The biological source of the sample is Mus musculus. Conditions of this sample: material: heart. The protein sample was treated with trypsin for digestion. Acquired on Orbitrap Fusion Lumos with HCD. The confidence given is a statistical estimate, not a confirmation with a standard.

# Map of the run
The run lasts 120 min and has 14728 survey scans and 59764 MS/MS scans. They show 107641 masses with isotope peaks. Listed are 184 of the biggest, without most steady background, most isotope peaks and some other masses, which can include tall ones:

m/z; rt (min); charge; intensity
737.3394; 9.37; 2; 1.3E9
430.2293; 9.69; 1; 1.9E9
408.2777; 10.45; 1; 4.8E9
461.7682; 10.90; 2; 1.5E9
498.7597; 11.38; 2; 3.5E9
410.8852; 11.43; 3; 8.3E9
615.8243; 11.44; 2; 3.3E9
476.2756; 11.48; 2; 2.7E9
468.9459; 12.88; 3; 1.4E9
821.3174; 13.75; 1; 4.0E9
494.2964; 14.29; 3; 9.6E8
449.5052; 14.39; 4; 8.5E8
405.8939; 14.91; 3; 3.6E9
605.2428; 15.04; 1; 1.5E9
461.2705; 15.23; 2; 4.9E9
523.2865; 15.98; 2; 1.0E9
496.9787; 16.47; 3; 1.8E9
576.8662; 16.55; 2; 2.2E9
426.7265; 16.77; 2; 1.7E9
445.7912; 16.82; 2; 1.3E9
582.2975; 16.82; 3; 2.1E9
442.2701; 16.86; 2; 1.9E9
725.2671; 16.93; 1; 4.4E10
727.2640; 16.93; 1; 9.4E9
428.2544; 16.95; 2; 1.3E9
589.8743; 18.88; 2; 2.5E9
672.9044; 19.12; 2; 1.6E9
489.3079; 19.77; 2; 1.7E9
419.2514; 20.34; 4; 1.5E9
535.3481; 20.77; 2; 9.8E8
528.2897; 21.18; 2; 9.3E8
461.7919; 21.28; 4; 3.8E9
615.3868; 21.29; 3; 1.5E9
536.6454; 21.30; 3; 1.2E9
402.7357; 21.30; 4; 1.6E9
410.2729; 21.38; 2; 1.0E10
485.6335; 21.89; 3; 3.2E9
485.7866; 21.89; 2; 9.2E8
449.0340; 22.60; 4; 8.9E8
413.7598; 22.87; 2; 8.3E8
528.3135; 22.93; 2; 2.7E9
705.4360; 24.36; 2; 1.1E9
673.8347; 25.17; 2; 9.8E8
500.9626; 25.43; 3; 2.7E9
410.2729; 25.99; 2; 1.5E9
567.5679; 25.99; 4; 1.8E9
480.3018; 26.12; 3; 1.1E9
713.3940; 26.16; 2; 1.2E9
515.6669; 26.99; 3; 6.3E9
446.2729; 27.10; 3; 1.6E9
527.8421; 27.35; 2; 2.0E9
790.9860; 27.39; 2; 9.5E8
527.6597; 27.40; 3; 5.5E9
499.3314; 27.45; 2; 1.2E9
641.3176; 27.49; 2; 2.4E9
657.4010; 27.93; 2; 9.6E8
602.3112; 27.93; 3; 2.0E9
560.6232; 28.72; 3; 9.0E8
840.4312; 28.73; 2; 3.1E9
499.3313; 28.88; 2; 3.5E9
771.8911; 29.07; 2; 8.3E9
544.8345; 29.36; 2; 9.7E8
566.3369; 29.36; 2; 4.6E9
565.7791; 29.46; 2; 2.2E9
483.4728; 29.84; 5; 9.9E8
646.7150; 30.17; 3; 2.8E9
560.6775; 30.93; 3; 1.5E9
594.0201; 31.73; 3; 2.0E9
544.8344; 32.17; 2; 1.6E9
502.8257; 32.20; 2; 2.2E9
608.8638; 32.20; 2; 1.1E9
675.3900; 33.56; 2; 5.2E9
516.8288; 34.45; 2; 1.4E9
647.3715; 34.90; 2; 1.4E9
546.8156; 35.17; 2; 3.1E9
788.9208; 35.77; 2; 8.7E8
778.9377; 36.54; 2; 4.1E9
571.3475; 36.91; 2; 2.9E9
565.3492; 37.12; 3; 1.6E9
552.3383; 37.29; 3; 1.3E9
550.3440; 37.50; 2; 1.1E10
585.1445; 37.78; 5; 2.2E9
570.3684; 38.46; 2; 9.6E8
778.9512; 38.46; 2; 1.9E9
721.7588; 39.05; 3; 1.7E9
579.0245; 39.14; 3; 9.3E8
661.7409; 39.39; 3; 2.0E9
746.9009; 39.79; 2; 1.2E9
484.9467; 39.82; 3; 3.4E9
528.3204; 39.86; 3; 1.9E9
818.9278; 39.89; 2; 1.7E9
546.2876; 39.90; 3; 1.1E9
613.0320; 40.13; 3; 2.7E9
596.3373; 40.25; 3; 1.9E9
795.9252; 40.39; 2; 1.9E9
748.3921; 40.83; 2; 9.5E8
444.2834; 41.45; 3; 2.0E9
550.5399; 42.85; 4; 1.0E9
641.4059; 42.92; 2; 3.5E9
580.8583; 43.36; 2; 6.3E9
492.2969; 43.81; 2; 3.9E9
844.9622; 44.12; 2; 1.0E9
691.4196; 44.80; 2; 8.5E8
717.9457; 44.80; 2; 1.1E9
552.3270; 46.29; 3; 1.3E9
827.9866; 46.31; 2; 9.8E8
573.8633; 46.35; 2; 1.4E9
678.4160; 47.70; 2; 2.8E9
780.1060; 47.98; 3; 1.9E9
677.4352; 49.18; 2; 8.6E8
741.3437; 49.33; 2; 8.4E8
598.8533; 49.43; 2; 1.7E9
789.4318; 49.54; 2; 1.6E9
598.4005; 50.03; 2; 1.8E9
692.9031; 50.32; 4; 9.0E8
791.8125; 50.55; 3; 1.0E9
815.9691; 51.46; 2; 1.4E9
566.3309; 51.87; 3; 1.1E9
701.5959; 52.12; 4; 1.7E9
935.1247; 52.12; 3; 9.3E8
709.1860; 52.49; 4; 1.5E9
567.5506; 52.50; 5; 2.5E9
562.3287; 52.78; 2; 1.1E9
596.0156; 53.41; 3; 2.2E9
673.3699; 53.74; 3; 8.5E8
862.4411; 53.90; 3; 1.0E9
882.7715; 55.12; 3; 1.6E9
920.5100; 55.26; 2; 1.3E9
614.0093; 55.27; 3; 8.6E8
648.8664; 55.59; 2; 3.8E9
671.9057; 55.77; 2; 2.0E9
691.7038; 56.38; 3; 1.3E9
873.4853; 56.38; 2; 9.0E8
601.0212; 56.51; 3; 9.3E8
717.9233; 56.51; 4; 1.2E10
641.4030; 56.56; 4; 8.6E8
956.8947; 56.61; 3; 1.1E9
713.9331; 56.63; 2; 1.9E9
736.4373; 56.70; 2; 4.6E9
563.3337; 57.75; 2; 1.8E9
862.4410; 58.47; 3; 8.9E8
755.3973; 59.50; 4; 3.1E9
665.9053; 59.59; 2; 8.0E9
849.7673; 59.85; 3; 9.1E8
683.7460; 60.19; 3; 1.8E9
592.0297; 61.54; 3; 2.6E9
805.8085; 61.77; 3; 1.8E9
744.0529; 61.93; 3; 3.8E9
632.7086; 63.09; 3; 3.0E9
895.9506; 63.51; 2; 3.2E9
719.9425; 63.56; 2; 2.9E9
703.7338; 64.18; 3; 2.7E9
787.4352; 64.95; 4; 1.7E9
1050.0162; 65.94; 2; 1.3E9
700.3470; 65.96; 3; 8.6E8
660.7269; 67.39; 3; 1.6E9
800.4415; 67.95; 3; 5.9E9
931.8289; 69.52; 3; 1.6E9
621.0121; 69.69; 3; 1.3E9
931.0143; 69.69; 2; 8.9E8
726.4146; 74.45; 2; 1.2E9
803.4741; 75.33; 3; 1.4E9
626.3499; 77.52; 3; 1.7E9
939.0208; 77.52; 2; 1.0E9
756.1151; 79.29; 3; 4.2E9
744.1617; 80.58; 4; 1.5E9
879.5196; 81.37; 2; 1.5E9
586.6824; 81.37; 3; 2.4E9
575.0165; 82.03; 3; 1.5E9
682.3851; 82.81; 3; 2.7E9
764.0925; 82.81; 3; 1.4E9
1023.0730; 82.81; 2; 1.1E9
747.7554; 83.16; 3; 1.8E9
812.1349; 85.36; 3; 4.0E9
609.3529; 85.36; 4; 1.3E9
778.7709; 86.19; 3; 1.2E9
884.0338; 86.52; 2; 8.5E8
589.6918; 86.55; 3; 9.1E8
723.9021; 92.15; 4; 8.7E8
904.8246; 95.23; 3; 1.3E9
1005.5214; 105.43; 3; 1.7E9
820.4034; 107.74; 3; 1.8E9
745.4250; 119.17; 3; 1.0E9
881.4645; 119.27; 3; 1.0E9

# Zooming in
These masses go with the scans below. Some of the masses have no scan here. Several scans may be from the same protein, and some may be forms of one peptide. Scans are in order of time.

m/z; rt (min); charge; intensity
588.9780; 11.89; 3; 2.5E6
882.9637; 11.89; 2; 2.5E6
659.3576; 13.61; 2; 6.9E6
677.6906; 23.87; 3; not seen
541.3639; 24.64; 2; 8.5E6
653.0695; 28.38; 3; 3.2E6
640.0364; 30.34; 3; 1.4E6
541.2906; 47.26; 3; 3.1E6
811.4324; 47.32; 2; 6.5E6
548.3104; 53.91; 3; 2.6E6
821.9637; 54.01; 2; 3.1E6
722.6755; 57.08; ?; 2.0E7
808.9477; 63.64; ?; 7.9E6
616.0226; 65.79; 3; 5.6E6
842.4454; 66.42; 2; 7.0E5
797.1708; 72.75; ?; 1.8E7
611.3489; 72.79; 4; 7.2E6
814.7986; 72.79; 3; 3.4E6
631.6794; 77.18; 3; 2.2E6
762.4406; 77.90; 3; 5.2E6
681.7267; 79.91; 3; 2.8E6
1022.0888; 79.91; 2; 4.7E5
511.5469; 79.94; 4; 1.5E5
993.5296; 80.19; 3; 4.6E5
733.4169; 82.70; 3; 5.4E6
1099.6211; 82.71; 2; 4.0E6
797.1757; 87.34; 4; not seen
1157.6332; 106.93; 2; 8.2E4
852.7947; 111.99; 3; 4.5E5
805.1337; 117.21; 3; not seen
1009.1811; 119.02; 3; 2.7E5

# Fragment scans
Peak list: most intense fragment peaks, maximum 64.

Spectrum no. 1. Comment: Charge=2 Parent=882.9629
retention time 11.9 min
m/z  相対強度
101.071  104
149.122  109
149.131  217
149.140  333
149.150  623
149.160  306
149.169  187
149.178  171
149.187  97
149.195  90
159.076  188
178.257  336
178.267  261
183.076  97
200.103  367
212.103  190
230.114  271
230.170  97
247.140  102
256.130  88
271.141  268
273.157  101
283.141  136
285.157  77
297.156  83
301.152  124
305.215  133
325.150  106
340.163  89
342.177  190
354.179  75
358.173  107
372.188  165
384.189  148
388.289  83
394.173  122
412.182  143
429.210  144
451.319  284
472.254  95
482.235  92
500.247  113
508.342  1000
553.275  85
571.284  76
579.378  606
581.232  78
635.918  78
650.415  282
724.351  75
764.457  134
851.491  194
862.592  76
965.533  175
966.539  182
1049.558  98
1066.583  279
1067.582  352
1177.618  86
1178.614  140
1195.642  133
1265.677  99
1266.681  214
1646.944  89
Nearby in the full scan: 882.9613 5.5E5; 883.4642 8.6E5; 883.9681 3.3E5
Ions assigned: 451.319 -> y1 | 508.342 -> y2 | 579.378 -> y3 | 650.415 -> y4 | 764.457 -> y5 | 851.491 -> y6 | 965.533 -> y7 | 1066.583 -> y8 | 1265.677 -> y10 | 159.076 -> b2 | 230.114 -> b3 | 358.173 -> b4 | 429.210 -> b5 | 500.247 -> b6 | 571.284 -> b7 | 1049.558 -> y8-NH3 | 1177.618 -> y9-NH3 | 212.103 -> b3-H2O | 340.163 -> b4-H2O | 412.182 -> b5-NH3 | 482.235 -> b6-H2O | 553.275 -> b7-H2O | 472.254 -> a6 | 200.103 -> internal-AQ | 271.141 -> internal-AAQ | 283.141 -> internal-AQT-H2O | 301.152 -> internal-AQT | 342.177 -> internal-AAQA | 372.188 -> internal-AAQT | 101.071 -> imm Q | 305.215 -> whole tag | 966.539 -> y7 iso1 | 1067.582 -> y8 iso1
Peptide candidates:
1. SAAQAAAQTNSNAAGK(tmtpro) - confident
Source protein: SERPINE1 mRNA-binding protein 1 (Serbp1, Q9CY58)

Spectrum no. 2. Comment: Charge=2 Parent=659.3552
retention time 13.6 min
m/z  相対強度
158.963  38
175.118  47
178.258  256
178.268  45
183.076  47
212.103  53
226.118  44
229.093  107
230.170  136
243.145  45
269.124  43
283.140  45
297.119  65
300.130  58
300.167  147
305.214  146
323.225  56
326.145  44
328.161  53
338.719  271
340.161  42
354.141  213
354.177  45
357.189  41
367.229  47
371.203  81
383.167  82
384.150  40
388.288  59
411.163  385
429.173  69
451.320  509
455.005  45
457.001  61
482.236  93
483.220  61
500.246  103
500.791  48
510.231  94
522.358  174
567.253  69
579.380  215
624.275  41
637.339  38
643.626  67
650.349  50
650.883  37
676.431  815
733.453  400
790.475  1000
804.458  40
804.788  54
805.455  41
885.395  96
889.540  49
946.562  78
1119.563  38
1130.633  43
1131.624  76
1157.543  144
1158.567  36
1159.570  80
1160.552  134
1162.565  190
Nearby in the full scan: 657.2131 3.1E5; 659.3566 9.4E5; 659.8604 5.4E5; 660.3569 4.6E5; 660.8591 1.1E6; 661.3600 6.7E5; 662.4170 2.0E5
Ions assigned: 451.320 -> y1 | 522.358 -> y2 | 579.380 -> y3 | 676.431 -> y4 | 733.453 -> y5 | 790.475 -> y6 | 889.540 -> y7 | 946.562 -> y8 | 429.173 -> b6 | 183.076 -> b2-H2O | 297.119 -> b4-H2O | 354.141 -> b5-H2O | 411.163 -> b6-H2O | 510.231 -> b7-H2O | 567.253 -> b8-H2O | 624.275 -> b9-H2O | 650.349 -> precursor-H2O(2+) | 212.103 -> internal-GGP | 226.118 -> internal-PGA | 229.093 -> internal-GGGG | 269.124 -> internal-GGPG | 283.140 -> internal-GPGA | 305.214 -> whole tag
Peptide candidates:
1. EAGGGGVGGPGAK(tmtpro) - probable
Source protein: SERPINE1 mRNA-binding protein 1 (Serbp1, Q9CY58)

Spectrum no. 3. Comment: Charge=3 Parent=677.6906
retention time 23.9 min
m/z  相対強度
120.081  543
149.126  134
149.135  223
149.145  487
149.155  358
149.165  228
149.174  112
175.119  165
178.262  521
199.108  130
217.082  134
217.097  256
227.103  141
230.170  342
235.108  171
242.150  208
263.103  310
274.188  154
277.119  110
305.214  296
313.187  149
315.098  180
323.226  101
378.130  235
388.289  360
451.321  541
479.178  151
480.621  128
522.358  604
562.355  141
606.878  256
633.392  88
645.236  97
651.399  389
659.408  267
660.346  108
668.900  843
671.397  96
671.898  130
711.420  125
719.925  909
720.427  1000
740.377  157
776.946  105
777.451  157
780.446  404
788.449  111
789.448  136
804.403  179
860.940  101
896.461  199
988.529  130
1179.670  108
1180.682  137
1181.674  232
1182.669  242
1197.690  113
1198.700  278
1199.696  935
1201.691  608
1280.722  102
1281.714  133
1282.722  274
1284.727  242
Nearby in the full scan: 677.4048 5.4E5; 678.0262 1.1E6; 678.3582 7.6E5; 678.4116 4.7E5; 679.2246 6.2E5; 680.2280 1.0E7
Ions assigned: 451.321 -> y1 | 522.358 -> y2 | 651.399 -> y3 | 780.446 -> y4 | 606.878 -> y5(2+) | 671.397 -> y6(2+) | 719.925 -> y7(2+) | 776.946 -> y8(2+) | 263.103 -> b2 | 378.130 -> b3 | 479.178 -> b4 | 633.392 -> y3-H2O | 235.108 -> a2 | 659.408 -> internal-PEK(tmtpro) | 788.449 -> internal-PEK(tmtpro)E | 988.529 -> internal-PEK(tmtpro)EEA | 120.081 -> imm F | 305.214 -> whole tag | 671.898 -> y6(2+) iso1 | 720.427 -> y7(2+) iso1 | 777.451 -> y8(2+) iso1
Peptide candidates:
1. FDDTNPEK(tmtpro)EEAK(tmtpro) - confident
Source protein: Glutamine--tRNA ligase (Qars1, Q8BML9)

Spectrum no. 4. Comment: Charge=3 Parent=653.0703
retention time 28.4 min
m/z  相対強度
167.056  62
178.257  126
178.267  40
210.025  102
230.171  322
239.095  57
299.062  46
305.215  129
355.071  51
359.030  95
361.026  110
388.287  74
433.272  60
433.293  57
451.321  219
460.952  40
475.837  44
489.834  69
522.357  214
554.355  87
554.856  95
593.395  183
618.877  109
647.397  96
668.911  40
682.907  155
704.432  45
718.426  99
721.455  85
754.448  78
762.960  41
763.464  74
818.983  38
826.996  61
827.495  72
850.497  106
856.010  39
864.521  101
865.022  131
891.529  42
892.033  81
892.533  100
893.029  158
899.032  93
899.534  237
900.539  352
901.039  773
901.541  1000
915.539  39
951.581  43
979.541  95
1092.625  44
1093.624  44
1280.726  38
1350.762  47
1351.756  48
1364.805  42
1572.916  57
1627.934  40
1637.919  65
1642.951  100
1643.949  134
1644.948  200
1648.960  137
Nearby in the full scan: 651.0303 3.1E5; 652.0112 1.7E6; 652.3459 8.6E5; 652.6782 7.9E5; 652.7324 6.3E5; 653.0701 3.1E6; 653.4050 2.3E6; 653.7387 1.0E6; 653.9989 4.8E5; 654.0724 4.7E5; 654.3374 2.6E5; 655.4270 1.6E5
Ions assigned: 451.321 -> y1 | 522.357 -> y2 | 593.395 -> y3 | 721.455 -> y4 | 850.497 -> y5 | 979.541 -> y6 | 1092.625 -> y7 | 762.960 -> y8(2+) | 433.272 -> b1 | 433.293 -> b2(2+) | 489.834 -> b3(2+) | 554.355 -> b4(2+) | 618.877 -> b5(2+) | 1364.805 -> b6 | 682.907 -> b6(2+) | 718.426 -> b7(2+) | 704.432 -> y4-NH3 | 754.448 -> y8-NH3(2+) | 647.397 -> precursor-NH3(3+) | 305.215 -> whole tag | 554.856 -> b4(2+) iso1 | 763.464 -> y8(2+) iso1 | 1093.624 -> y7 iso1
Peptide candidates:
1. (tmtpro)-QK(tmtpro)IEEQAAK(tmtpro) - confident
Source protein: Complement C5 (C5, P06684)

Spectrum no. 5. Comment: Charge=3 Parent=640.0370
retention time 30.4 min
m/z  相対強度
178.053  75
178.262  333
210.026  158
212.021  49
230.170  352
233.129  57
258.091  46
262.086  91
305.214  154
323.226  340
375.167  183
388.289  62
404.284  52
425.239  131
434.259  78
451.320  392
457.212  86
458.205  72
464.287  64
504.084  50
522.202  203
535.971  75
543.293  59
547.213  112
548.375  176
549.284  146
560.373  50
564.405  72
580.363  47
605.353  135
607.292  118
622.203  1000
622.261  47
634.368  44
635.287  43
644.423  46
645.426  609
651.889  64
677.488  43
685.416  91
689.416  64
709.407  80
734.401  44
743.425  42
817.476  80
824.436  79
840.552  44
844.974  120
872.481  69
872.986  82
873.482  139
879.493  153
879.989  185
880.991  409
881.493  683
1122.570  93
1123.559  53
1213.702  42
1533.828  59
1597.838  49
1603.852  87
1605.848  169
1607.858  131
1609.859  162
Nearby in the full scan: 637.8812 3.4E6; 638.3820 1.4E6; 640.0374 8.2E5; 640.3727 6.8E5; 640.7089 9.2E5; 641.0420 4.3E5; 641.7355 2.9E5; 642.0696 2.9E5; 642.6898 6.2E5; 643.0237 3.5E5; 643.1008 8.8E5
Ions assigned: 451.320 -> y1 | 580.363 -> y2 | 709.407 -> y3 | 824.436 -> y4 | 685.416 -> y6(2+) | 434.259 -> b1 | 549.284 -> b2 | 605.353 -> b5(2+) | 734.401 -> b7(2+) | 634.368 -> precursor-NH3(3+) | 305.214 -> whole tag
Peptide candidates:
1. (tmtpro)-EDIK(tmtpro)DEEK(tmtpro) - probable
Source protein: Complement C5 (C5, P06684)

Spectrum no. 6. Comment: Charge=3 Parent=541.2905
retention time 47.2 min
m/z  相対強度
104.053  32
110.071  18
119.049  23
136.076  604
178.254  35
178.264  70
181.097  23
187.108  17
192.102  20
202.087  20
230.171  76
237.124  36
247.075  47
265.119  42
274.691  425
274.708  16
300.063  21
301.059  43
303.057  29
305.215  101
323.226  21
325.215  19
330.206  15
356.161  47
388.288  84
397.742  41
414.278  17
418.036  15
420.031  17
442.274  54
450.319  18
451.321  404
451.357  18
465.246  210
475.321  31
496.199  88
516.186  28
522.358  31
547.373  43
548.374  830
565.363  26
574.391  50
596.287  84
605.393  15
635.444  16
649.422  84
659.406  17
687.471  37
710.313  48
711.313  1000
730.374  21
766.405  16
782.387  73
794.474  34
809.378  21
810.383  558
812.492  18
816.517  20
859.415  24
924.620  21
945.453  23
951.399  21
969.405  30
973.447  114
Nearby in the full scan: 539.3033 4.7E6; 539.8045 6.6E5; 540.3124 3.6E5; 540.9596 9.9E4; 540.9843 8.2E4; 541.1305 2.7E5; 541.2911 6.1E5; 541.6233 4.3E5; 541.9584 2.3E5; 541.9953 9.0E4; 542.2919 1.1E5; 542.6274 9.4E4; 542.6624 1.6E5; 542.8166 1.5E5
Ions assigned: 451.321 -> y1 | 548.374 -> y2 | 274.691 -> y2(2+) | 649.422 -> y3 | 325.215 -> y3(2+) | 812.492 -> y4 | 465.246 -> b1 | 596.287 -> b2 | 711.313 -> b3 | 810.383 -> b4 | 973.447 -> b5 | 794.474 -> y4-H2O | 397.742 -> y4-H2O(2+) | 782.387 -> a4 | 945.453 -> a5 | 237.124 -> internal-YT-CO | 247.075 -> internal-MD | 265.119 -> internal-YT | 104.053 -> imm M | 136.076 -> imm Y | 305.215 -> whole tag
Peptide candidates:
1. (tmtpro)-C(cam)MDVYTPK(tmtpro) - confident
Source protein: Casein kinase II subunit beta (Csnk2b, P67871)

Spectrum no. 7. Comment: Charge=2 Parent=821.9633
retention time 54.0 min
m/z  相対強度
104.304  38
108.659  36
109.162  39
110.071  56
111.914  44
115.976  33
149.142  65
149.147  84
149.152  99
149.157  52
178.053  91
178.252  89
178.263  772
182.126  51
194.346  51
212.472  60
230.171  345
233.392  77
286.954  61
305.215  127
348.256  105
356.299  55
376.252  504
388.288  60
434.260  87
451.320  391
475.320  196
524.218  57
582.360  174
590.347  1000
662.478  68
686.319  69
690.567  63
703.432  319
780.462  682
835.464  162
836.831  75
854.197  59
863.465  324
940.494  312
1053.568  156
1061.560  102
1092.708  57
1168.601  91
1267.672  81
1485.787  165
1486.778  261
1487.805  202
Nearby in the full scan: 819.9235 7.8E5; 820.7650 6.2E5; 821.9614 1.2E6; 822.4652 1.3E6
Ions assigned: 451.320 -> y1 | 582.360 -> y2 | 780.462 -> y4 | 940.494 -> y5 | 1053.568 -> y6 | 1168.601 -> y7 | 1267.672 -> y8 | 376.252 -> b1 | 475.320 -> b2 | 590.347 -> b3 | 703.432 -> b4 | 863.465 -> b5 | 1061.560 -> b7 | 348.256 -> a1 | 835.464 -> a5 | 305.215 -> whole tag
Peptide candidates:
1. (tmtpro)-AVDIC(cam)PTMK(tmtpro) - confident
Source protein: Complement C5 (C5, P06684)

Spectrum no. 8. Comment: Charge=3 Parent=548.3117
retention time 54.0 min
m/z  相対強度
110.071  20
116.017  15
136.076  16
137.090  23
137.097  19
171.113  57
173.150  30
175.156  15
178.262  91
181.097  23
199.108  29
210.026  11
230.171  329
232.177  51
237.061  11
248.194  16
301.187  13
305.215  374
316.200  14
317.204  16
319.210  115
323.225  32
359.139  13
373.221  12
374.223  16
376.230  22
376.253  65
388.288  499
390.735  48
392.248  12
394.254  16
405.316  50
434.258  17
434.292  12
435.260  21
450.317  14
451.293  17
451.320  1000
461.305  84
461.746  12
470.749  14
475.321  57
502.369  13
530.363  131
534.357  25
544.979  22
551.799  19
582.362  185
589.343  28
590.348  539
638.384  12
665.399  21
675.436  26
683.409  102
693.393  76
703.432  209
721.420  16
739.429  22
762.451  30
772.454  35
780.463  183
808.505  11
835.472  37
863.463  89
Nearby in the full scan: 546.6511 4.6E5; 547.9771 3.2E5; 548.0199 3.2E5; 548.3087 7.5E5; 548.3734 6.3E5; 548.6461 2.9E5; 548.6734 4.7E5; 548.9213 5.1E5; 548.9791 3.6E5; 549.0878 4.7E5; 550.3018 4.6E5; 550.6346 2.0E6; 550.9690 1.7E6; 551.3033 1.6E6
The same neutral mass as scan 7, at another charge and at about the same time. Shared peaks include that scan's b1, b2, b3, b4, b5, y1, y2 and y4.
Ions assigned: 451.320 -> y1 | 582.362 -> y2 | 683.409 -> y3 | 780.463 -> y4 | 390.735 -> y4(2+) | 470.749 -> y5(2+) | 376.253 -> b1 | 475.321 -> b2 | 590.348 -> b3 | 703.432 -> b4 | 863.463 -> b5 | 434.292 -> y1-NH3 | 665.399 -> y3-H2O | 762.451 -> y4-H2O | 461.746 -> y5-H2O(2+) | 675.436 -> a4 | 835.472 -> a5 | 171.113 -> internal-PT-CO | 181.097 -> internal-PT-H2O | 199.108 -> internal-PT | 359.139 -> internal-C(cam)PT | 305.215 -> whole tag
Peptide candidates:
1. (tmtpro)-AVDIC(cam)PTMK(tmtpro) - confident
Source protein: Complement C5 (C5, P06684)

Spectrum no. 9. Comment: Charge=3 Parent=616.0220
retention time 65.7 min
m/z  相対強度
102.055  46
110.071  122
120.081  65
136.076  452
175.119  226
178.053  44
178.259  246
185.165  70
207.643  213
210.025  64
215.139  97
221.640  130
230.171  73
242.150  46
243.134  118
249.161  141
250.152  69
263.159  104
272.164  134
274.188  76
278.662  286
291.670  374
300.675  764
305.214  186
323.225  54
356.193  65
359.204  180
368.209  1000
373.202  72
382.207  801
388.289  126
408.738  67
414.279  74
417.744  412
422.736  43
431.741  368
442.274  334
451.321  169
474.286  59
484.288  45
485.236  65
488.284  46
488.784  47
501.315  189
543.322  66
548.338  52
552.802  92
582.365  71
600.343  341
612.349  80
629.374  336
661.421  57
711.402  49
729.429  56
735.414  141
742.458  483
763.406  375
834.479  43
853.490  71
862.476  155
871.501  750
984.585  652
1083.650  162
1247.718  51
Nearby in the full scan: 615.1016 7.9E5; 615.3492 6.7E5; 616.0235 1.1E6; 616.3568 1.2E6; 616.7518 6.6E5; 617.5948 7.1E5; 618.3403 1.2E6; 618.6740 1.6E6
Ions assigned: 175.119 -> y1 | 274.188 -> y2 | 501.315 -> y4 | 629.374 -> y5 | 742.458 -> y6 | 871.501 -> y7 | 984.585 -> y8 | 1083.650 -> y9 | 442.274 -> b1 | 221.640 -> b1(2+) | 543.322 -> b2 | 272.164 -> b2(2+) | 600.343 -> b3 | 300.675 -> b3(2+) | 763.406 -> b4 | 382.207 -> b4(2+) | 862.476 -> b5 | 431.741 -> b5(2+) | 488.284 -> b6(2+) | 552.802 -> b7(2+) | 484.288 -> y4-NH3 | 612.349 -> y5-NH3 | 853.490 -> y7-H2O | 263.159 -> b2-H2O(2+) | 291.670 -> b3-H2O(2+) | 373.202 -> b4-H2O(2+) | 422.736 -> b5-H2O(2+) | 414.279 -> a1 | 735.414 -> a4 | 834.479 -> a5 | 215.139 -> internal-IE-CO | 242.150 -> internal-LQ | 243.134 -> internal-IE | 356.193 -> internal-LQN | 485.236 -> internal-ELQN | 102.055 -> imm E | 110.071 -> imm H | 136.076 -> imm Y | 305.214 -> whole tag | 488.784 -> b6(2+) iso1
Peptide candidates:
1. (tmtpro)-HTGYVIELQNIVR - confident
Source protein: Glutamine--tRNA ligase (Qars1, Q8BML9)

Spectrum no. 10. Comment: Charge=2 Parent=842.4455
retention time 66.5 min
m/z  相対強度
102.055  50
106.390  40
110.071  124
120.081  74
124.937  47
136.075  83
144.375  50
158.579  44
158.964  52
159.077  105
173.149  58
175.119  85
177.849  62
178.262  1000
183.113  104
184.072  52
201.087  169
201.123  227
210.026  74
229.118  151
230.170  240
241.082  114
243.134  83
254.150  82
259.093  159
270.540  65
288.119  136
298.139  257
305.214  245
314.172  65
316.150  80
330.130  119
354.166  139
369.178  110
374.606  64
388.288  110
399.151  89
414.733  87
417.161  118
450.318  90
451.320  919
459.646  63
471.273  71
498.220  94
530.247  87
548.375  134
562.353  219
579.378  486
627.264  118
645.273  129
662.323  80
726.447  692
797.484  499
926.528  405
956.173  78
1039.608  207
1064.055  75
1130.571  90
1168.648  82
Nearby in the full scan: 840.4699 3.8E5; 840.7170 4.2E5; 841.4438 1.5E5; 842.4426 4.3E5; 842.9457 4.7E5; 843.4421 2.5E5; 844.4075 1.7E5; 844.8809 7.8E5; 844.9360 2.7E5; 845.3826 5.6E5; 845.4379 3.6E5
Ions assigned: 451.320 -> y1 | 579.378 -> y2 | 726.447 -> y3 | 797.484 -> y4 | 926.528 -> y5 | 1039.608 -> y6 | 1168.648 -> y7 | 229.118 -> b2 | 316.150 -> b3 | 645.273 -> b6 | 562.353 -> y2-NH3 | 298.139 -> b3-H2O | 369.178 -> b4-H2O | 498.220 -> b5-H2O | 627.264 -> b6-H2O | 201.123 -> a2 | 159.077 -> internal-SA | 201.087 -> internal-AE | 241.082 -> internal-EE-H2O | 243.134 -> internal-EL | 259.093 -> internal-EE | 288.119 -> internal-SAE | 314.172 -> internal-LEA | 330.130 -> internal-AEE | 417.161 -> internal-SAEE | 102.055 -> imm E | 120.081 -> imm F | 305.214 -> whole tag
Peptide candidates:
1. DLSAEELEAFQK(tmtpro) - confident
Source protein: Large ribosomal subunit protein uL11m (Mrpl11, Q9CQF0)

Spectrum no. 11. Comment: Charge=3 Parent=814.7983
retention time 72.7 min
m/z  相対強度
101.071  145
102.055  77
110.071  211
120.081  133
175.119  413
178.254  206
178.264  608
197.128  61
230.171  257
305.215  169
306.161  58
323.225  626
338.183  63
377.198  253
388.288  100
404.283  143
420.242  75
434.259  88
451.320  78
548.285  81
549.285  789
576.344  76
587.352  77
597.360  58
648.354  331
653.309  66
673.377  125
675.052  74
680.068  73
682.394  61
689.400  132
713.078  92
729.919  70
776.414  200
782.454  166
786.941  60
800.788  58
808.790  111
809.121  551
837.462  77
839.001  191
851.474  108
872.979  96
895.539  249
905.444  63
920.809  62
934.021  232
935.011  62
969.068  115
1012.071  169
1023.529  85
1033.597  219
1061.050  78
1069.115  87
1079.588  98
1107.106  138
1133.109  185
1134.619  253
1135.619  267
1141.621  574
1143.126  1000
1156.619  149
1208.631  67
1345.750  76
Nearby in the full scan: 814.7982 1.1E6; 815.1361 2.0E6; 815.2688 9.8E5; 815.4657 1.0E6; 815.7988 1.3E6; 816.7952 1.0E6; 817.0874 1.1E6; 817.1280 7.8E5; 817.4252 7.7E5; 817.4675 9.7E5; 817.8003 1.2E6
Ions assigned: 175.119 -> y1 | 306.161 -> y2 | 377.198 -> y3 | 653.309 -> y5 | 1079.588 -> y9 | 1208.631 -> y10 | 934.021 -> y13(2+) | 1012.071 -> y14(2+) | 675.052 -> y14(3+) | 420.242 -> b1 | 576.344 -> b2 | 682.394 -> b6(2+) | 782.454 -> b8(2+) | 839.001 -> b9(2+) | 895.539 -> b10(2+) | 969.068 -> b11(2+) | 1033.597 -> b12(2+) | 1069.115 -> b13(2+) | 808.790 -> precursor-H2O(3+) | 809.121 -> precursor-NH3(3+) | 102.055 -> imm E | 120.081 -> imm F | 305.215 -> whole tag
Peptide candidates:
1. (tmtpro)-DRPK(tmtpro)EESLLLFEAMR - confident
Source protein: Glutamine--tRNA ligase (Qars1, Q8BML9)

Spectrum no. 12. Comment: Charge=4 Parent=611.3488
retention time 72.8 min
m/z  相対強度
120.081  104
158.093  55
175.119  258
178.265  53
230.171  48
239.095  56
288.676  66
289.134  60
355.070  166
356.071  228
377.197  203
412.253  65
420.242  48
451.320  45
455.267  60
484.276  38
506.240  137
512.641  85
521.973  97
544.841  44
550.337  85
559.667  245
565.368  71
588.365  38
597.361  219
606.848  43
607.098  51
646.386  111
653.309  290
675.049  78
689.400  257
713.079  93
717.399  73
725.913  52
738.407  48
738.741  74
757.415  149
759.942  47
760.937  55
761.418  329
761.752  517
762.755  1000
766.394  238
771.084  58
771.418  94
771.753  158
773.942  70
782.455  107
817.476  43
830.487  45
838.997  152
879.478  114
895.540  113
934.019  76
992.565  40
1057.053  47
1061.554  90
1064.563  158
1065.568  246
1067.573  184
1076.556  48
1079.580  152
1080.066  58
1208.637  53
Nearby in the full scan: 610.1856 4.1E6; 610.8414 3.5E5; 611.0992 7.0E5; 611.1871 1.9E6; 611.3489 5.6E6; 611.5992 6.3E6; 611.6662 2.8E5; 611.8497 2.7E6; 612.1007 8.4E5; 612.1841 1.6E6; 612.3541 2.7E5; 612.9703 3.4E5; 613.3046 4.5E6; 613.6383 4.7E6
The same neutral mass as scan 11, at another charge and at about the same time. The peaks in common include that scan's b9(2+), b10(2+), y1, y3, y5, y10, y13(2+) and y14(3+).
Ions assigned: 175.119 -> y1 | 377.197 -> y3 | 506.240 -> y4 | 653.309 -> y5 | 766.394 -> y6 | 879.478 -> y7 | 992.565 -> y8 | 1208.637 -> y10 | 934.019 -> y13(2+) | 675.049 -> y14(3+) | 420.242 -> b1 | 288.676 -> b2(2+) | 412.253 -> b5(3+) | 455.267 -> b6(3+) | 725.913 -> b7(2+) | 484.276 -> b7(3+) | 782.455 -> b8(2+) | 521.973 -> b8(3+) | 838.997 -> b9(2+) | 559.667 -> b9(3+) | 895.540 -> b10(2+) | 597.361 -> b10(3+) | 646.386 -> b11(3+) | 689.400 -> b12(3+) | 713.079 -> b13(3+) | 158.093 -> y1-NH3 | 289.134 -> y2-NH3 | 544.841 -> b4-NH3(2+) | 717.399 -> b7-NH3(2+) | 773.942 -> b8-NH3(2+) | 830.487 -> b9-NH3(2+) | 606.848 -> precursor-H2O(4+) | 607.098 -> precursor-NH3(4+) | 120.081 -> imm F
Peptide candidates:
1. (tmtpro)-DRPK(tmtpro)EESLLLFEAMR - confident
Source protein: Glutamine--tRNA ligase (Qars1, Q8BML9)

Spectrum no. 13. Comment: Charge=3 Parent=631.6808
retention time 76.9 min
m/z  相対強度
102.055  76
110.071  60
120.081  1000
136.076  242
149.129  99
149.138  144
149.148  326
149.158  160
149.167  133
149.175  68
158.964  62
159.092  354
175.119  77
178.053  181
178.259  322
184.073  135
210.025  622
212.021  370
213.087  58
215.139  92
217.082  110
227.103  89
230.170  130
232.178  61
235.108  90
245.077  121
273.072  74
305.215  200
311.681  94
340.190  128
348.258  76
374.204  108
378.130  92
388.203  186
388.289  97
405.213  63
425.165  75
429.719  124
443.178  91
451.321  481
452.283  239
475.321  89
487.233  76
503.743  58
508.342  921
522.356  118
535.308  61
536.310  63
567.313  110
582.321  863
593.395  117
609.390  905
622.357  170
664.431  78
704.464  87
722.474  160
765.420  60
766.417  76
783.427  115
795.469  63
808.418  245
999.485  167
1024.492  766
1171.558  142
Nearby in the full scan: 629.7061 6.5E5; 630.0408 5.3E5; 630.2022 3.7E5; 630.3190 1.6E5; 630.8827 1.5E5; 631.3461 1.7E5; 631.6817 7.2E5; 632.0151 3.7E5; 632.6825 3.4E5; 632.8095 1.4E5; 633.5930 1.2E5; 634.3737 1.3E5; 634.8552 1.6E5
Ions assigned: 451.321 -> y1 | 522.356 -> y2 | 593.395 -> y3 | 664.431 -> y4 | 795.469 -> y5 | 475.321 -> b2 | 622.357 -> b3 | 999.485 -> b6 | 120.081 -> imm F | 305.215 -> whole tag
Peptide candidates:
1. (tmtpro)-GLM(ox)FDDVMAAAK(tmtpro) - probable
Source protein: T-complex protein 11-like protein 2 (Tcp11l2, Q8K1H7)

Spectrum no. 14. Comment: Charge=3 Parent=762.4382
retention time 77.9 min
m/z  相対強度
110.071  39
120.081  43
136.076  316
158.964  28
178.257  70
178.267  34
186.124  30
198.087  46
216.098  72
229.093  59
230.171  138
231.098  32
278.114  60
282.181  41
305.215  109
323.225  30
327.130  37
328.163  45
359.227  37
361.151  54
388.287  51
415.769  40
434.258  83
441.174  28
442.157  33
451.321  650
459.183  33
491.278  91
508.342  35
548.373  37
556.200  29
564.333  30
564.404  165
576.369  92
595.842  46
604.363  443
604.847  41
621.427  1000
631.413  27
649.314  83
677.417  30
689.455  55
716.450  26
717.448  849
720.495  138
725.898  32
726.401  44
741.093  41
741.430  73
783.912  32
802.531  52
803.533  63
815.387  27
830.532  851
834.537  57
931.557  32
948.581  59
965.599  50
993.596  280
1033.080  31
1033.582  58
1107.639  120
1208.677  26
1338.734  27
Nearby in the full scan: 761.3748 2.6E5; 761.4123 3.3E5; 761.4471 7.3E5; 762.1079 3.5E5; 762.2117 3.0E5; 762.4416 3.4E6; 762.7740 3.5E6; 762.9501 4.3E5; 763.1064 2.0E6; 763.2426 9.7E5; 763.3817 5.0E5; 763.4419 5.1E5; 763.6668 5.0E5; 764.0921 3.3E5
Ions assigned: 451.321 -> y1 | 564.404 -> y2 | 621.427 -> y3 | 720.495 -> y4 | 834.537 -> y5 | 948.581 -> y6 | 434.258 -> b1 | 491.278 -> b2 | 604.363 -> b3 | 717.448 -> b4 | 830.532 -> b5 | 993.596 -> b6 | 1107.639 -> b7 | 1208.677 -> b8 | 931.557 -> y6-NH3 | 576.369 -> a3 | 689.455 -> a4 | 802.531 -> a5 | 965.599 -> a6 | 198.087 -> internal-NT-H2O | 216.098 -> internal-NT | 229.093 -> internal-NN | 231.098 -> internal-TE | 278.114 -> internal-YN | 328.163 -> internal-NNV | 459.183 -> internal-NTEN | 136.076 -> imm Y | 305.215 -> whole tag
Peptide candidates:
1. (tmtpro)-EGLLLYNTENNVGLK(tmtpro) - confident
Source protein: Tetraspanin-9 (Tspan9, Q8BJU2)

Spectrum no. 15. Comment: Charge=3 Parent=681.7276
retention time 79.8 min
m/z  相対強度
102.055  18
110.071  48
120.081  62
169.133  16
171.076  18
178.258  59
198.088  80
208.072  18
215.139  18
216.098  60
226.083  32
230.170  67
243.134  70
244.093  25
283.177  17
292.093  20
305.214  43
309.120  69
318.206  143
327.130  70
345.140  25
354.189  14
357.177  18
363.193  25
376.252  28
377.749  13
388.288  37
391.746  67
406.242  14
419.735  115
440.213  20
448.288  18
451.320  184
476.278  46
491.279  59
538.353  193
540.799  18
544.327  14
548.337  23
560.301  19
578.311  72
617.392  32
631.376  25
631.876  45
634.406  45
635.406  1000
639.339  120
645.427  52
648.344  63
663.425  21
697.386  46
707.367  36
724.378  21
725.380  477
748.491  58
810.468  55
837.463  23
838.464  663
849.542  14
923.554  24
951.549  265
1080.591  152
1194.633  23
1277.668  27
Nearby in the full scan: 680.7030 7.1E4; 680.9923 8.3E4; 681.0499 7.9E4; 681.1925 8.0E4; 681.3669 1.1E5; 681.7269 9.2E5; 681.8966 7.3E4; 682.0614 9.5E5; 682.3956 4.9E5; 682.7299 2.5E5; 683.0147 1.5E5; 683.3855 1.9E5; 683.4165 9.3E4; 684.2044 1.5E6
Ions assigned: 451.320 -> y1 | 538.353 -> y2 | 635.406 -> y3 | 318.206 -> y3(2+) | 748.491 -> y4 | 849.542 -> y5 | 376.252 -> b1 | 491.279 -> b2 | 578.311 -> b3 | 725.380 -> b4 | 838.464 -> b5 | 951.549 -> b6 | 1080.591 -> b7 | 1194.633 -> b8 | 617.392 -> y3-H2O | 560.301 -> b3-H2O | 707.367 -> b4-H2O | 1277.668 -> b9-H2O | 697.386 -> a4 | 810.468 -> a5 | 923.554 -> a6 | 198.088 -> internal-NT-H2O | 215.139 -> internal-TL | 216.098 -> internal-NT | 226.083 -> internal-EN-H2O | 243.134 -> internal-LE | 244.093 -> internal-EN | 327.130 -> internal-ENT-H2O | 345.140 -> internal-ENT | 357.177 -> internal-LEN | 102.055 -> imm E | 120.081 -> imm F | 305.214 -> whole tag
Peptide candidates:
1. (tmtpro)-ADSFLLENTLPSK(tmtpro) - confident
Source protein: Complement C5 (C5, P06684)

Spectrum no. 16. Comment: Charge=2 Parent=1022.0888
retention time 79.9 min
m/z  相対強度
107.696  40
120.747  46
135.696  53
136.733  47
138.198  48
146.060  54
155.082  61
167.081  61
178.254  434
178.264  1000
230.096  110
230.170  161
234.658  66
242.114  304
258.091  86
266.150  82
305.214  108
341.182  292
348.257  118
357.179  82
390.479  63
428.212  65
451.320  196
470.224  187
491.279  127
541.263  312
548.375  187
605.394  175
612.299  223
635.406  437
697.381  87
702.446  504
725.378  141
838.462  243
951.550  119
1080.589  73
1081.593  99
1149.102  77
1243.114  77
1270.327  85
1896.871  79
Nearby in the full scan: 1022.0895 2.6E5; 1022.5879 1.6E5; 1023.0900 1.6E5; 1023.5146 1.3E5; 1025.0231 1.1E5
Same neutral mass as scan 15, in a different charge state and at about the same time. Shared peaks include scan 15's b2, b4, b5, b6, b7, y1 and y3.
Ions assigned: 451.320 -> y1 | 635.406 -> y3 | 491.279 -> b2 | 725.378 -> b4 | 838.462 -> b5 | 951.550 -> b6 | 1080.589 -> b7 | 348.257 -> a1 | 697.381 -> a4 | 357.179 -> internal-LEN | 305.214 -> whole tag | 1081.593 -> b7 iso1
Peptide candidates:
1. (tmtpro)-ADSFLLENTLPSK(tmtpro) - confident
Source protein: Complement C5 (C5, P06684)

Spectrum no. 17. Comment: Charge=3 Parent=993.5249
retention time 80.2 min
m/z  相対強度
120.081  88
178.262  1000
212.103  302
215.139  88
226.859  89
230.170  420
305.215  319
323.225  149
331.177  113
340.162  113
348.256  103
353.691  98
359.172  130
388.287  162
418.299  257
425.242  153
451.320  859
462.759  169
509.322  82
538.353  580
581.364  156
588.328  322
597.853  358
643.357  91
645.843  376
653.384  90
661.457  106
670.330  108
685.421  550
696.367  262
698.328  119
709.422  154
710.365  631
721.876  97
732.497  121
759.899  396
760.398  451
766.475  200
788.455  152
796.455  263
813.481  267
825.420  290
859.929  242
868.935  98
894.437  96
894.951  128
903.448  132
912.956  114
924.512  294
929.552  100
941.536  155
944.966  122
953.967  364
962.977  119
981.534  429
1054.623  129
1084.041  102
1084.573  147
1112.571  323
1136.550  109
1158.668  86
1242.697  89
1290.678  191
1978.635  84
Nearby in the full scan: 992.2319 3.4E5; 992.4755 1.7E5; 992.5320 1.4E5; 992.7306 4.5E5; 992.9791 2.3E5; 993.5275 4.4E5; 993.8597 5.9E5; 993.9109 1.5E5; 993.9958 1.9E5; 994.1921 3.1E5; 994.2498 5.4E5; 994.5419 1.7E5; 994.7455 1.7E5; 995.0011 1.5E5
Ions assigned: 451.320 -> y1 | 538.353 -> y2 | 685.421 -> y3 | 813.481 -> y4 | 941.536 -> y5 | 1054.623 -> y6 | 1242.697 -> y8 | 588.328 -> b8(2+) | 1290.678 -> b9 | 645.843 -> b9(2+) | 710.365 -> b10(2+) | 759.899 -> b11(2+) | 825.420 -> b12(2+) | 868.935 -> b13(2+) | 962.977 -> b15(2+) | 796.455 -> y4-NH3 | 924.512 -> y5-NH3 | 462.759 -> y5-NH3(2+) | 929.552 -> b5-NH3 | 859.929 -> b13-H2O(2+) | 903.448 -> b14-H2O(2+) | 953.967 -> b15-H2O(2+) | 215.139 -> internal-TL | 120.081 -> imm F | 305.215 -> whole tag | 760.398 -> b11(2+) iso1
Peptide candidates:
1. (tmtpro)-QRFPLGGDDEVMSSTLQQFSK(tmtpro) - confident
Source protein: DCC-interacting protein 13-alpha (Appl1, Q8K3H0)

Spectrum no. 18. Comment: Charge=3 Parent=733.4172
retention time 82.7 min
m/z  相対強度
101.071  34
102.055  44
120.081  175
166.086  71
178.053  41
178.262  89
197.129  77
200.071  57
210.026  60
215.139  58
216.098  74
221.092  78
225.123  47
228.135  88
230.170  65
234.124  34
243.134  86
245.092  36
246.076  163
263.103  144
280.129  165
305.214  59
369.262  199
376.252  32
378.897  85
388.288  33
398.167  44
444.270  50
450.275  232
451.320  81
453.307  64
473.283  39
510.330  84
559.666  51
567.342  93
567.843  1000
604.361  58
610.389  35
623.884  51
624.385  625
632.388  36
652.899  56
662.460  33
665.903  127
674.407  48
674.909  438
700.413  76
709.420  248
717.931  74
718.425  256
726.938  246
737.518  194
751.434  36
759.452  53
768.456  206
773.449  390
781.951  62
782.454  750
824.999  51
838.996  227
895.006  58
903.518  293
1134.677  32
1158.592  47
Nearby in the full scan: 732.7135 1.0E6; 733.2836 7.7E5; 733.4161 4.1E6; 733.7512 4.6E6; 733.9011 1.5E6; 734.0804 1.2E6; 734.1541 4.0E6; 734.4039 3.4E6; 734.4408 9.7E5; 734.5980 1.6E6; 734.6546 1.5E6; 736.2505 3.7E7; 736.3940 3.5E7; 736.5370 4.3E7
Ions assigned: 166.086 -> y1 | 280.129 -> y2 | 737.518 -> b1 | 369.262 -> b1(2+) | 453.307 -> b3(2+) | 510.330 -> b4(2+) | 1134.677 -> b5 | 567.843 -> b5(2+) | 624.385 -> b6(2+) | 674.909 -> b7(2+) | 718.425 -> b8(2+) | 782.454 -> b9(2+) | 838.996 -> b10(2+) | 903.518 -> b11(2+) | 263.103 -> y2-NH3 | 665.903 -> b7-H2O(2+) | 709.420 -> b8-H2O(2+) | 773.449 -> b9-H2O(2+) | 895.006 -> b11-NH3(2+) | 197.129 -> internal-IT-H2O | 215.139 -> internal-IT | 216.098 -> internal-SQ | 225.123 -> internal-LE-H2O | 228.135 -> internal-IN | 243.134 -> internal-LE | 398.167 -> internal-PAND | 101.071 -> imm Q | 102.055 -> imm E | 120.081 -> imm F | 305.214 -> whole tag
Peptide candidates:
1. (tmtpro)-K(tmtpro)PANDITSQLEINF - confident
Source protein: SERPINE1 mRNA-binding protein 1 (Serbp1, Q9CY58)

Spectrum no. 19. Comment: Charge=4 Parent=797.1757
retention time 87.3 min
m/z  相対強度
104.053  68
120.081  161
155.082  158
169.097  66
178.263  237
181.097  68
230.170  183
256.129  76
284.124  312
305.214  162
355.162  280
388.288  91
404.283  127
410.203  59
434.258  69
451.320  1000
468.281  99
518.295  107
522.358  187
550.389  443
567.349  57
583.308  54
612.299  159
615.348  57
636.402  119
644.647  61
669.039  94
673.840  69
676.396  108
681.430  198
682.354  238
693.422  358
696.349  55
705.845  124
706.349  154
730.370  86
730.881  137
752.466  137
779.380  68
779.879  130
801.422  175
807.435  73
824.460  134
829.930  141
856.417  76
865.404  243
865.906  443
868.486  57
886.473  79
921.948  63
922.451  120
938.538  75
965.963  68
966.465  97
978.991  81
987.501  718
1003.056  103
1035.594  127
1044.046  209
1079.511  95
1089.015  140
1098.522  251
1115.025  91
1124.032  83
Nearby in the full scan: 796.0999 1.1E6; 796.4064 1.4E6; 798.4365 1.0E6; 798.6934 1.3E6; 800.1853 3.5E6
Ions assigned: 451.320 -> y1 | 550.389 -> y2 | 681.430 -> y3 | 752.466 -> y4 | 938.538 -> y6 | 518.295 -> y7(2+) | 696.349 -> y22(4+) | 404.283 -> b1 | 567.349 -> b2 | 856.417 -> b4 | 1098.522 -> b6 | 284.124 -> internal-PGE | 355.162 -> internal-PGEA | 468.281 -> internal-PIGLS | 583.308 -> internal-PIGLSD | 104.053 -> imm M | 305.214 -> whole tag
Peptide candidates:
1. (tmtpro)-VYC(cam)ENQPM(ox)LPIGLSDIPGEAMVK(tmtpro) - probable
Source protein: Casein kinase II subunit beta (Csnk2b, P67871)

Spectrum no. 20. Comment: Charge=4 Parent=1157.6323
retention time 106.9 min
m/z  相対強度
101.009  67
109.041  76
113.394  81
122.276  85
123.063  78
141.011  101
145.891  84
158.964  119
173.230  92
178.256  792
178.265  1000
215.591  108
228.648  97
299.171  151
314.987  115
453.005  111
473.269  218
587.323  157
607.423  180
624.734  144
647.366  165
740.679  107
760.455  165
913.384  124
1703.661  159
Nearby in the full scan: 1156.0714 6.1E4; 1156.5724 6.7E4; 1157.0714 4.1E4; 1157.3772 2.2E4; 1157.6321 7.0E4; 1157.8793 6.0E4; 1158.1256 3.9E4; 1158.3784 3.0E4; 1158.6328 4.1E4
Ions assigned: 607.423 -> y2 | 647.366 -> b4 | 760.455 -> b5
Peptide candidates:
1. (tmtpro)-GSPTLNAEVQANLVGQLSSLEEK(tmtpro)DNPVC(cam)TLMDK(tmtpro)R picked at isotope +1 - possible
Source protein: T-complex protein 11-like protein 2 (Tcp11l2, Q8K1H7), if the peptide is right

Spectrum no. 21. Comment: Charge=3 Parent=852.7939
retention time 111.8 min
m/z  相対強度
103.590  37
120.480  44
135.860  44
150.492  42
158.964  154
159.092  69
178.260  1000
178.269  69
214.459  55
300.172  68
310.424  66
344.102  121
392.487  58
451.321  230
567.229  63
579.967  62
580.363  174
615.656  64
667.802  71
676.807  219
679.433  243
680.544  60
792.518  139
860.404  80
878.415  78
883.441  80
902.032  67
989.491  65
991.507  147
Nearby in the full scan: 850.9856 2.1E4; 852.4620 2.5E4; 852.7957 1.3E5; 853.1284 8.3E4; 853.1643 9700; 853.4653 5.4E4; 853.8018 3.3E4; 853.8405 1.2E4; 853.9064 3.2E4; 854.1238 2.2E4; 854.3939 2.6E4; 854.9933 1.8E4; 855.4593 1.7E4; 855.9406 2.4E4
Ions assigned: 451.321 -> y1 | 580.363 -> y2 | 679.433 -> y3 | 792.518 -> y4 | 878.415 -> b5 | 991.507 -> b6 | 860.404 -> b5-H2O | 159.092 -> imm W
Peptide candidates:
1. (tmtpro)-QDENSIC(cam)NSLLWLVEK(tmtpro) - probable
Source protein: Complement C5 (C5, P06684)

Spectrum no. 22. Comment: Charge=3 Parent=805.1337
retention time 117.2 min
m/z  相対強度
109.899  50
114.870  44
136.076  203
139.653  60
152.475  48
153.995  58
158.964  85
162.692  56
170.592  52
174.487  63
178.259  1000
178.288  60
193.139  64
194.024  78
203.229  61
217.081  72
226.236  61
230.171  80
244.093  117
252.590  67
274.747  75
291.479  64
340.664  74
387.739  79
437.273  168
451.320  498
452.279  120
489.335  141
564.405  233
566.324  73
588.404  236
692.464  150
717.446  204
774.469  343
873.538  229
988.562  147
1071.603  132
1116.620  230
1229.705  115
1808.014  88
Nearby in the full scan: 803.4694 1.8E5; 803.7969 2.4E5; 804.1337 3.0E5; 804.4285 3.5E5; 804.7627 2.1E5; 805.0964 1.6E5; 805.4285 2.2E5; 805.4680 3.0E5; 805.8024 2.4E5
Ions assigned: 451.320 -> y1 | 564.405 -> y2 | 692.464 -> y3 | 1071.603 -> y6 | 489.335 -> b2 | 588.404 -> b3 | 717.446 -> b4 | 774.469 -> b5 | 873.538 -> b6 | 988.562 -> b7 | 1116.620 -> b8 | 1229.705 -> b9 | 217.081 -> internal-TD | 244.093 -> internal-DQ | 136.076 -> imm Y
Peptide candidates:
1. (tmtpro)-ALVEGVDQLLTDYQIK(tmtpro) - confident
Source protein: Complement C5 (C5, P06684)

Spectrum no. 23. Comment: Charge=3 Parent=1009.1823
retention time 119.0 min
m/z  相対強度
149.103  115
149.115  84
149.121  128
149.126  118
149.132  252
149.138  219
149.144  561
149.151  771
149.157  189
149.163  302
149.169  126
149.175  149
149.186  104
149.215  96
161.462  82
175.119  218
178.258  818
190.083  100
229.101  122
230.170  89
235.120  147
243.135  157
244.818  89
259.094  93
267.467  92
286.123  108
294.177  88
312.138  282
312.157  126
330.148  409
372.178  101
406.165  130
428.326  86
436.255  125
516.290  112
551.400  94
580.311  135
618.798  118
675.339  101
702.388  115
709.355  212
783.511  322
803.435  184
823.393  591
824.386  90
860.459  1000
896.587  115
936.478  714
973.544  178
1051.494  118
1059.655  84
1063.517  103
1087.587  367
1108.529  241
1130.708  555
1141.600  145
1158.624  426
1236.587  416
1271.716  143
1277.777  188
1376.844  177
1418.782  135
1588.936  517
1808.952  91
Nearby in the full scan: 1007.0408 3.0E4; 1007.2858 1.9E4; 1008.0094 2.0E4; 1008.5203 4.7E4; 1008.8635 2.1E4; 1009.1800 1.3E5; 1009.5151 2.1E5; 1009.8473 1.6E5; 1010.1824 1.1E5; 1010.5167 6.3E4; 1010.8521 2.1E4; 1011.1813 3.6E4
Ions assigned: 175.119 -> y1 | 516.290 -> y4 | 702.388 -> y6 | 803.435 -> y7 | 860.459 -> y8 | 973.544 -> y9 | 1087.587 -> y10 | 1158.624 -> y11 | 1271.716 -> y12 | 1418.782 -> y13 | 436.255 -> b1 | 580.311 -> b3 | 709.355 -> b4 | 823.393 -> b5 | 936.478 -> b6 | 1108.529 -> b8 | 1236.587 -> b9 | 1141.600 -> y11-NH3 | 372.178 -> internal-LEE
Peptide candidates:
1. (tmtpro)-MGSENLN(deam)GQLEEFLANIGTSVQNVR - confident
Source protein: DCC-interacting protein 13-alpha (Appl1, Q8K3H0)

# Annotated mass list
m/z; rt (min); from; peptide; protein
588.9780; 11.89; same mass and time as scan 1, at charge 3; SAAQAAAQTNSNAAGK(tmtpro); Serbp1
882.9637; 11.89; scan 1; SAAQAAAQTNSNAAGK(tmtpro); Serbp1
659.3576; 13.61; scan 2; EAGGGGVGGPGAK(tmtpro); Serbp1
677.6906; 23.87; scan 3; FDDTNPEK(tmtpro)EEAK(tmtpro); Qars1
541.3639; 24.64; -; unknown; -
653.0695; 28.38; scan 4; (tmtpro)-QK(tmtpro)IEEQAAK(tmtpro); C5
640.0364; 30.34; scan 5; (tmtpro)-EDIK(tmtpro)DEEK(tmtpro); C5
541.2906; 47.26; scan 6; (tmtpro)-C(cam)MDVYTPK(tmtpro); Csnk2b
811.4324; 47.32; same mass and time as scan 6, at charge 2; (tmtpro)-C(cam)MDVYTPK(tmtpro); Csnk2b
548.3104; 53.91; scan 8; (tmtpro)-AVDIC(cam)PTMK(tmtpro); C5
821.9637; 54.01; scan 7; (tmtpro)-AVDIC(cam)PTMK(tmtpro); C5
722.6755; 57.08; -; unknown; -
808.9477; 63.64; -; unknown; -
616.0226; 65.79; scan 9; (tmtpro)-HTGYVIELQNIVR; Qars1
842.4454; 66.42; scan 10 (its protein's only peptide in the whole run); DLSAEELEAFQK(tmtpro); Mrpl11 (rests on one peptide)
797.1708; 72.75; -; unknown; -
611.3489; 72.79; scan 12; (tmtpro)-DRPK(tmtpro)EESLLLFEAMR; Qars1
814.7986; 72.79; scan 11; (tmtpro)-DRPK(tmtpro)EESLLLFEAMR; Qars1
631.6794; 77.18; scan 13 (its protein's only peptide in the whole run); (tmtpro)-GLM(ox)FDDVMAAAK(tmtpro); Tcp11l2 (rests on one peptide)
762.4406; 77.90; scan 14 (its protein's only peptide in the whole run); (tmtpro)-EGLLLYNTENNVGLK(tmtpro); Tspan9 (rests on one peptide)
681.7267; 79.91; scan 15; (tmtpro)-ADSFLLENTLPSK(tmtpro); C5
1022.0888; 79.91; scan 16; (tmtpro)-ADSFLLENTLPSK(tmtpro); C5
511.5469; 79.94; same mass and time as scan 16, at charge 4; (tmtpro)-ADSFLLENTLPSK(tmtpro); C5
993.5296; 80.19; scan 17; (tmtpro)-QRFPLGGDDEVMSSTLQQFSK(tmtpro); Appl1
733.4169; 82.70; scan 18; (tmtpro)-K(tmtpro)PANDITSQLEINF; Serbp1
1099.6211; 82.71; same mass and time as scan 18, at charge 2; (tmtpro)-K(tmtpro)PANDITSQLEINF; Serbp1
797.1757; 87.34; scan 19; (tmtpro)-VYC(cam)ENQPM(ox)LPIGLSDIPGEAMVK(tmtpro); Csnk2b
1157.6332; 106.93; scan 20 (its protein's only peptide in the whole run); (tmtpro)-GSPTLNAEVQANLVGQLSSLEEK(tmtpro)DNPVC(cam)TLMDK(tmtpro)R picked at isotope +1 (uncertain); Tcp11l2, if the peptide is right (rests on one peptide)
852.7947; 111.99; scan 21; (tmtpro)-QDENSIC(cam)NSLLWLVEK(tmtpro); C5
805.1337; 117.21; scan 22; (tmtpro)-ALVEGVDQLLTDYQIK(tmtpro); C5
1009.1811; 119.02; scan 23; (tmtpro)-MGSENLN(deam)GQLEEFLANIGTSVQNVR; Appl1

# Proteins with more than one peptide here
- Scans 1, 2 and 18: 3 peptides of SERPINE1 mRNA-binding protein 1 (Serbp1, Q9CY58). These scans cover residues 40-68 and 345-358 of its 407 residues.
- Scans 3, 9, 11 and 12: 3 peptides of Glutamine--tRNA ligase (Qars1, Q8BML9). These scans cover residues 302-313, 377-391 and 640-652 of its 775 residues.
- Scans 4, 5, 7, 8, 15, 16, 21 and 22: 6 peptides of Complement C5 (C5, P06684). These scans cover residues 273-280, 685-693, 1099-1114, 1159-1167, 1175-1187 and 1445-1460 of its 1680 residues.
- Scans 6 and 19: 2 peptides of Casein kinase II subunit beta (Csnk2b, P67871). These scans cover residues 112-134 and 140-147 of its 215 residues.
- Scans 17 and 23: 2 peptides of DCC-interacting protein 13-alpha (Appl1, Q8K3H0). These scans cover residues 71-91 and 213-237 of its 707 residues.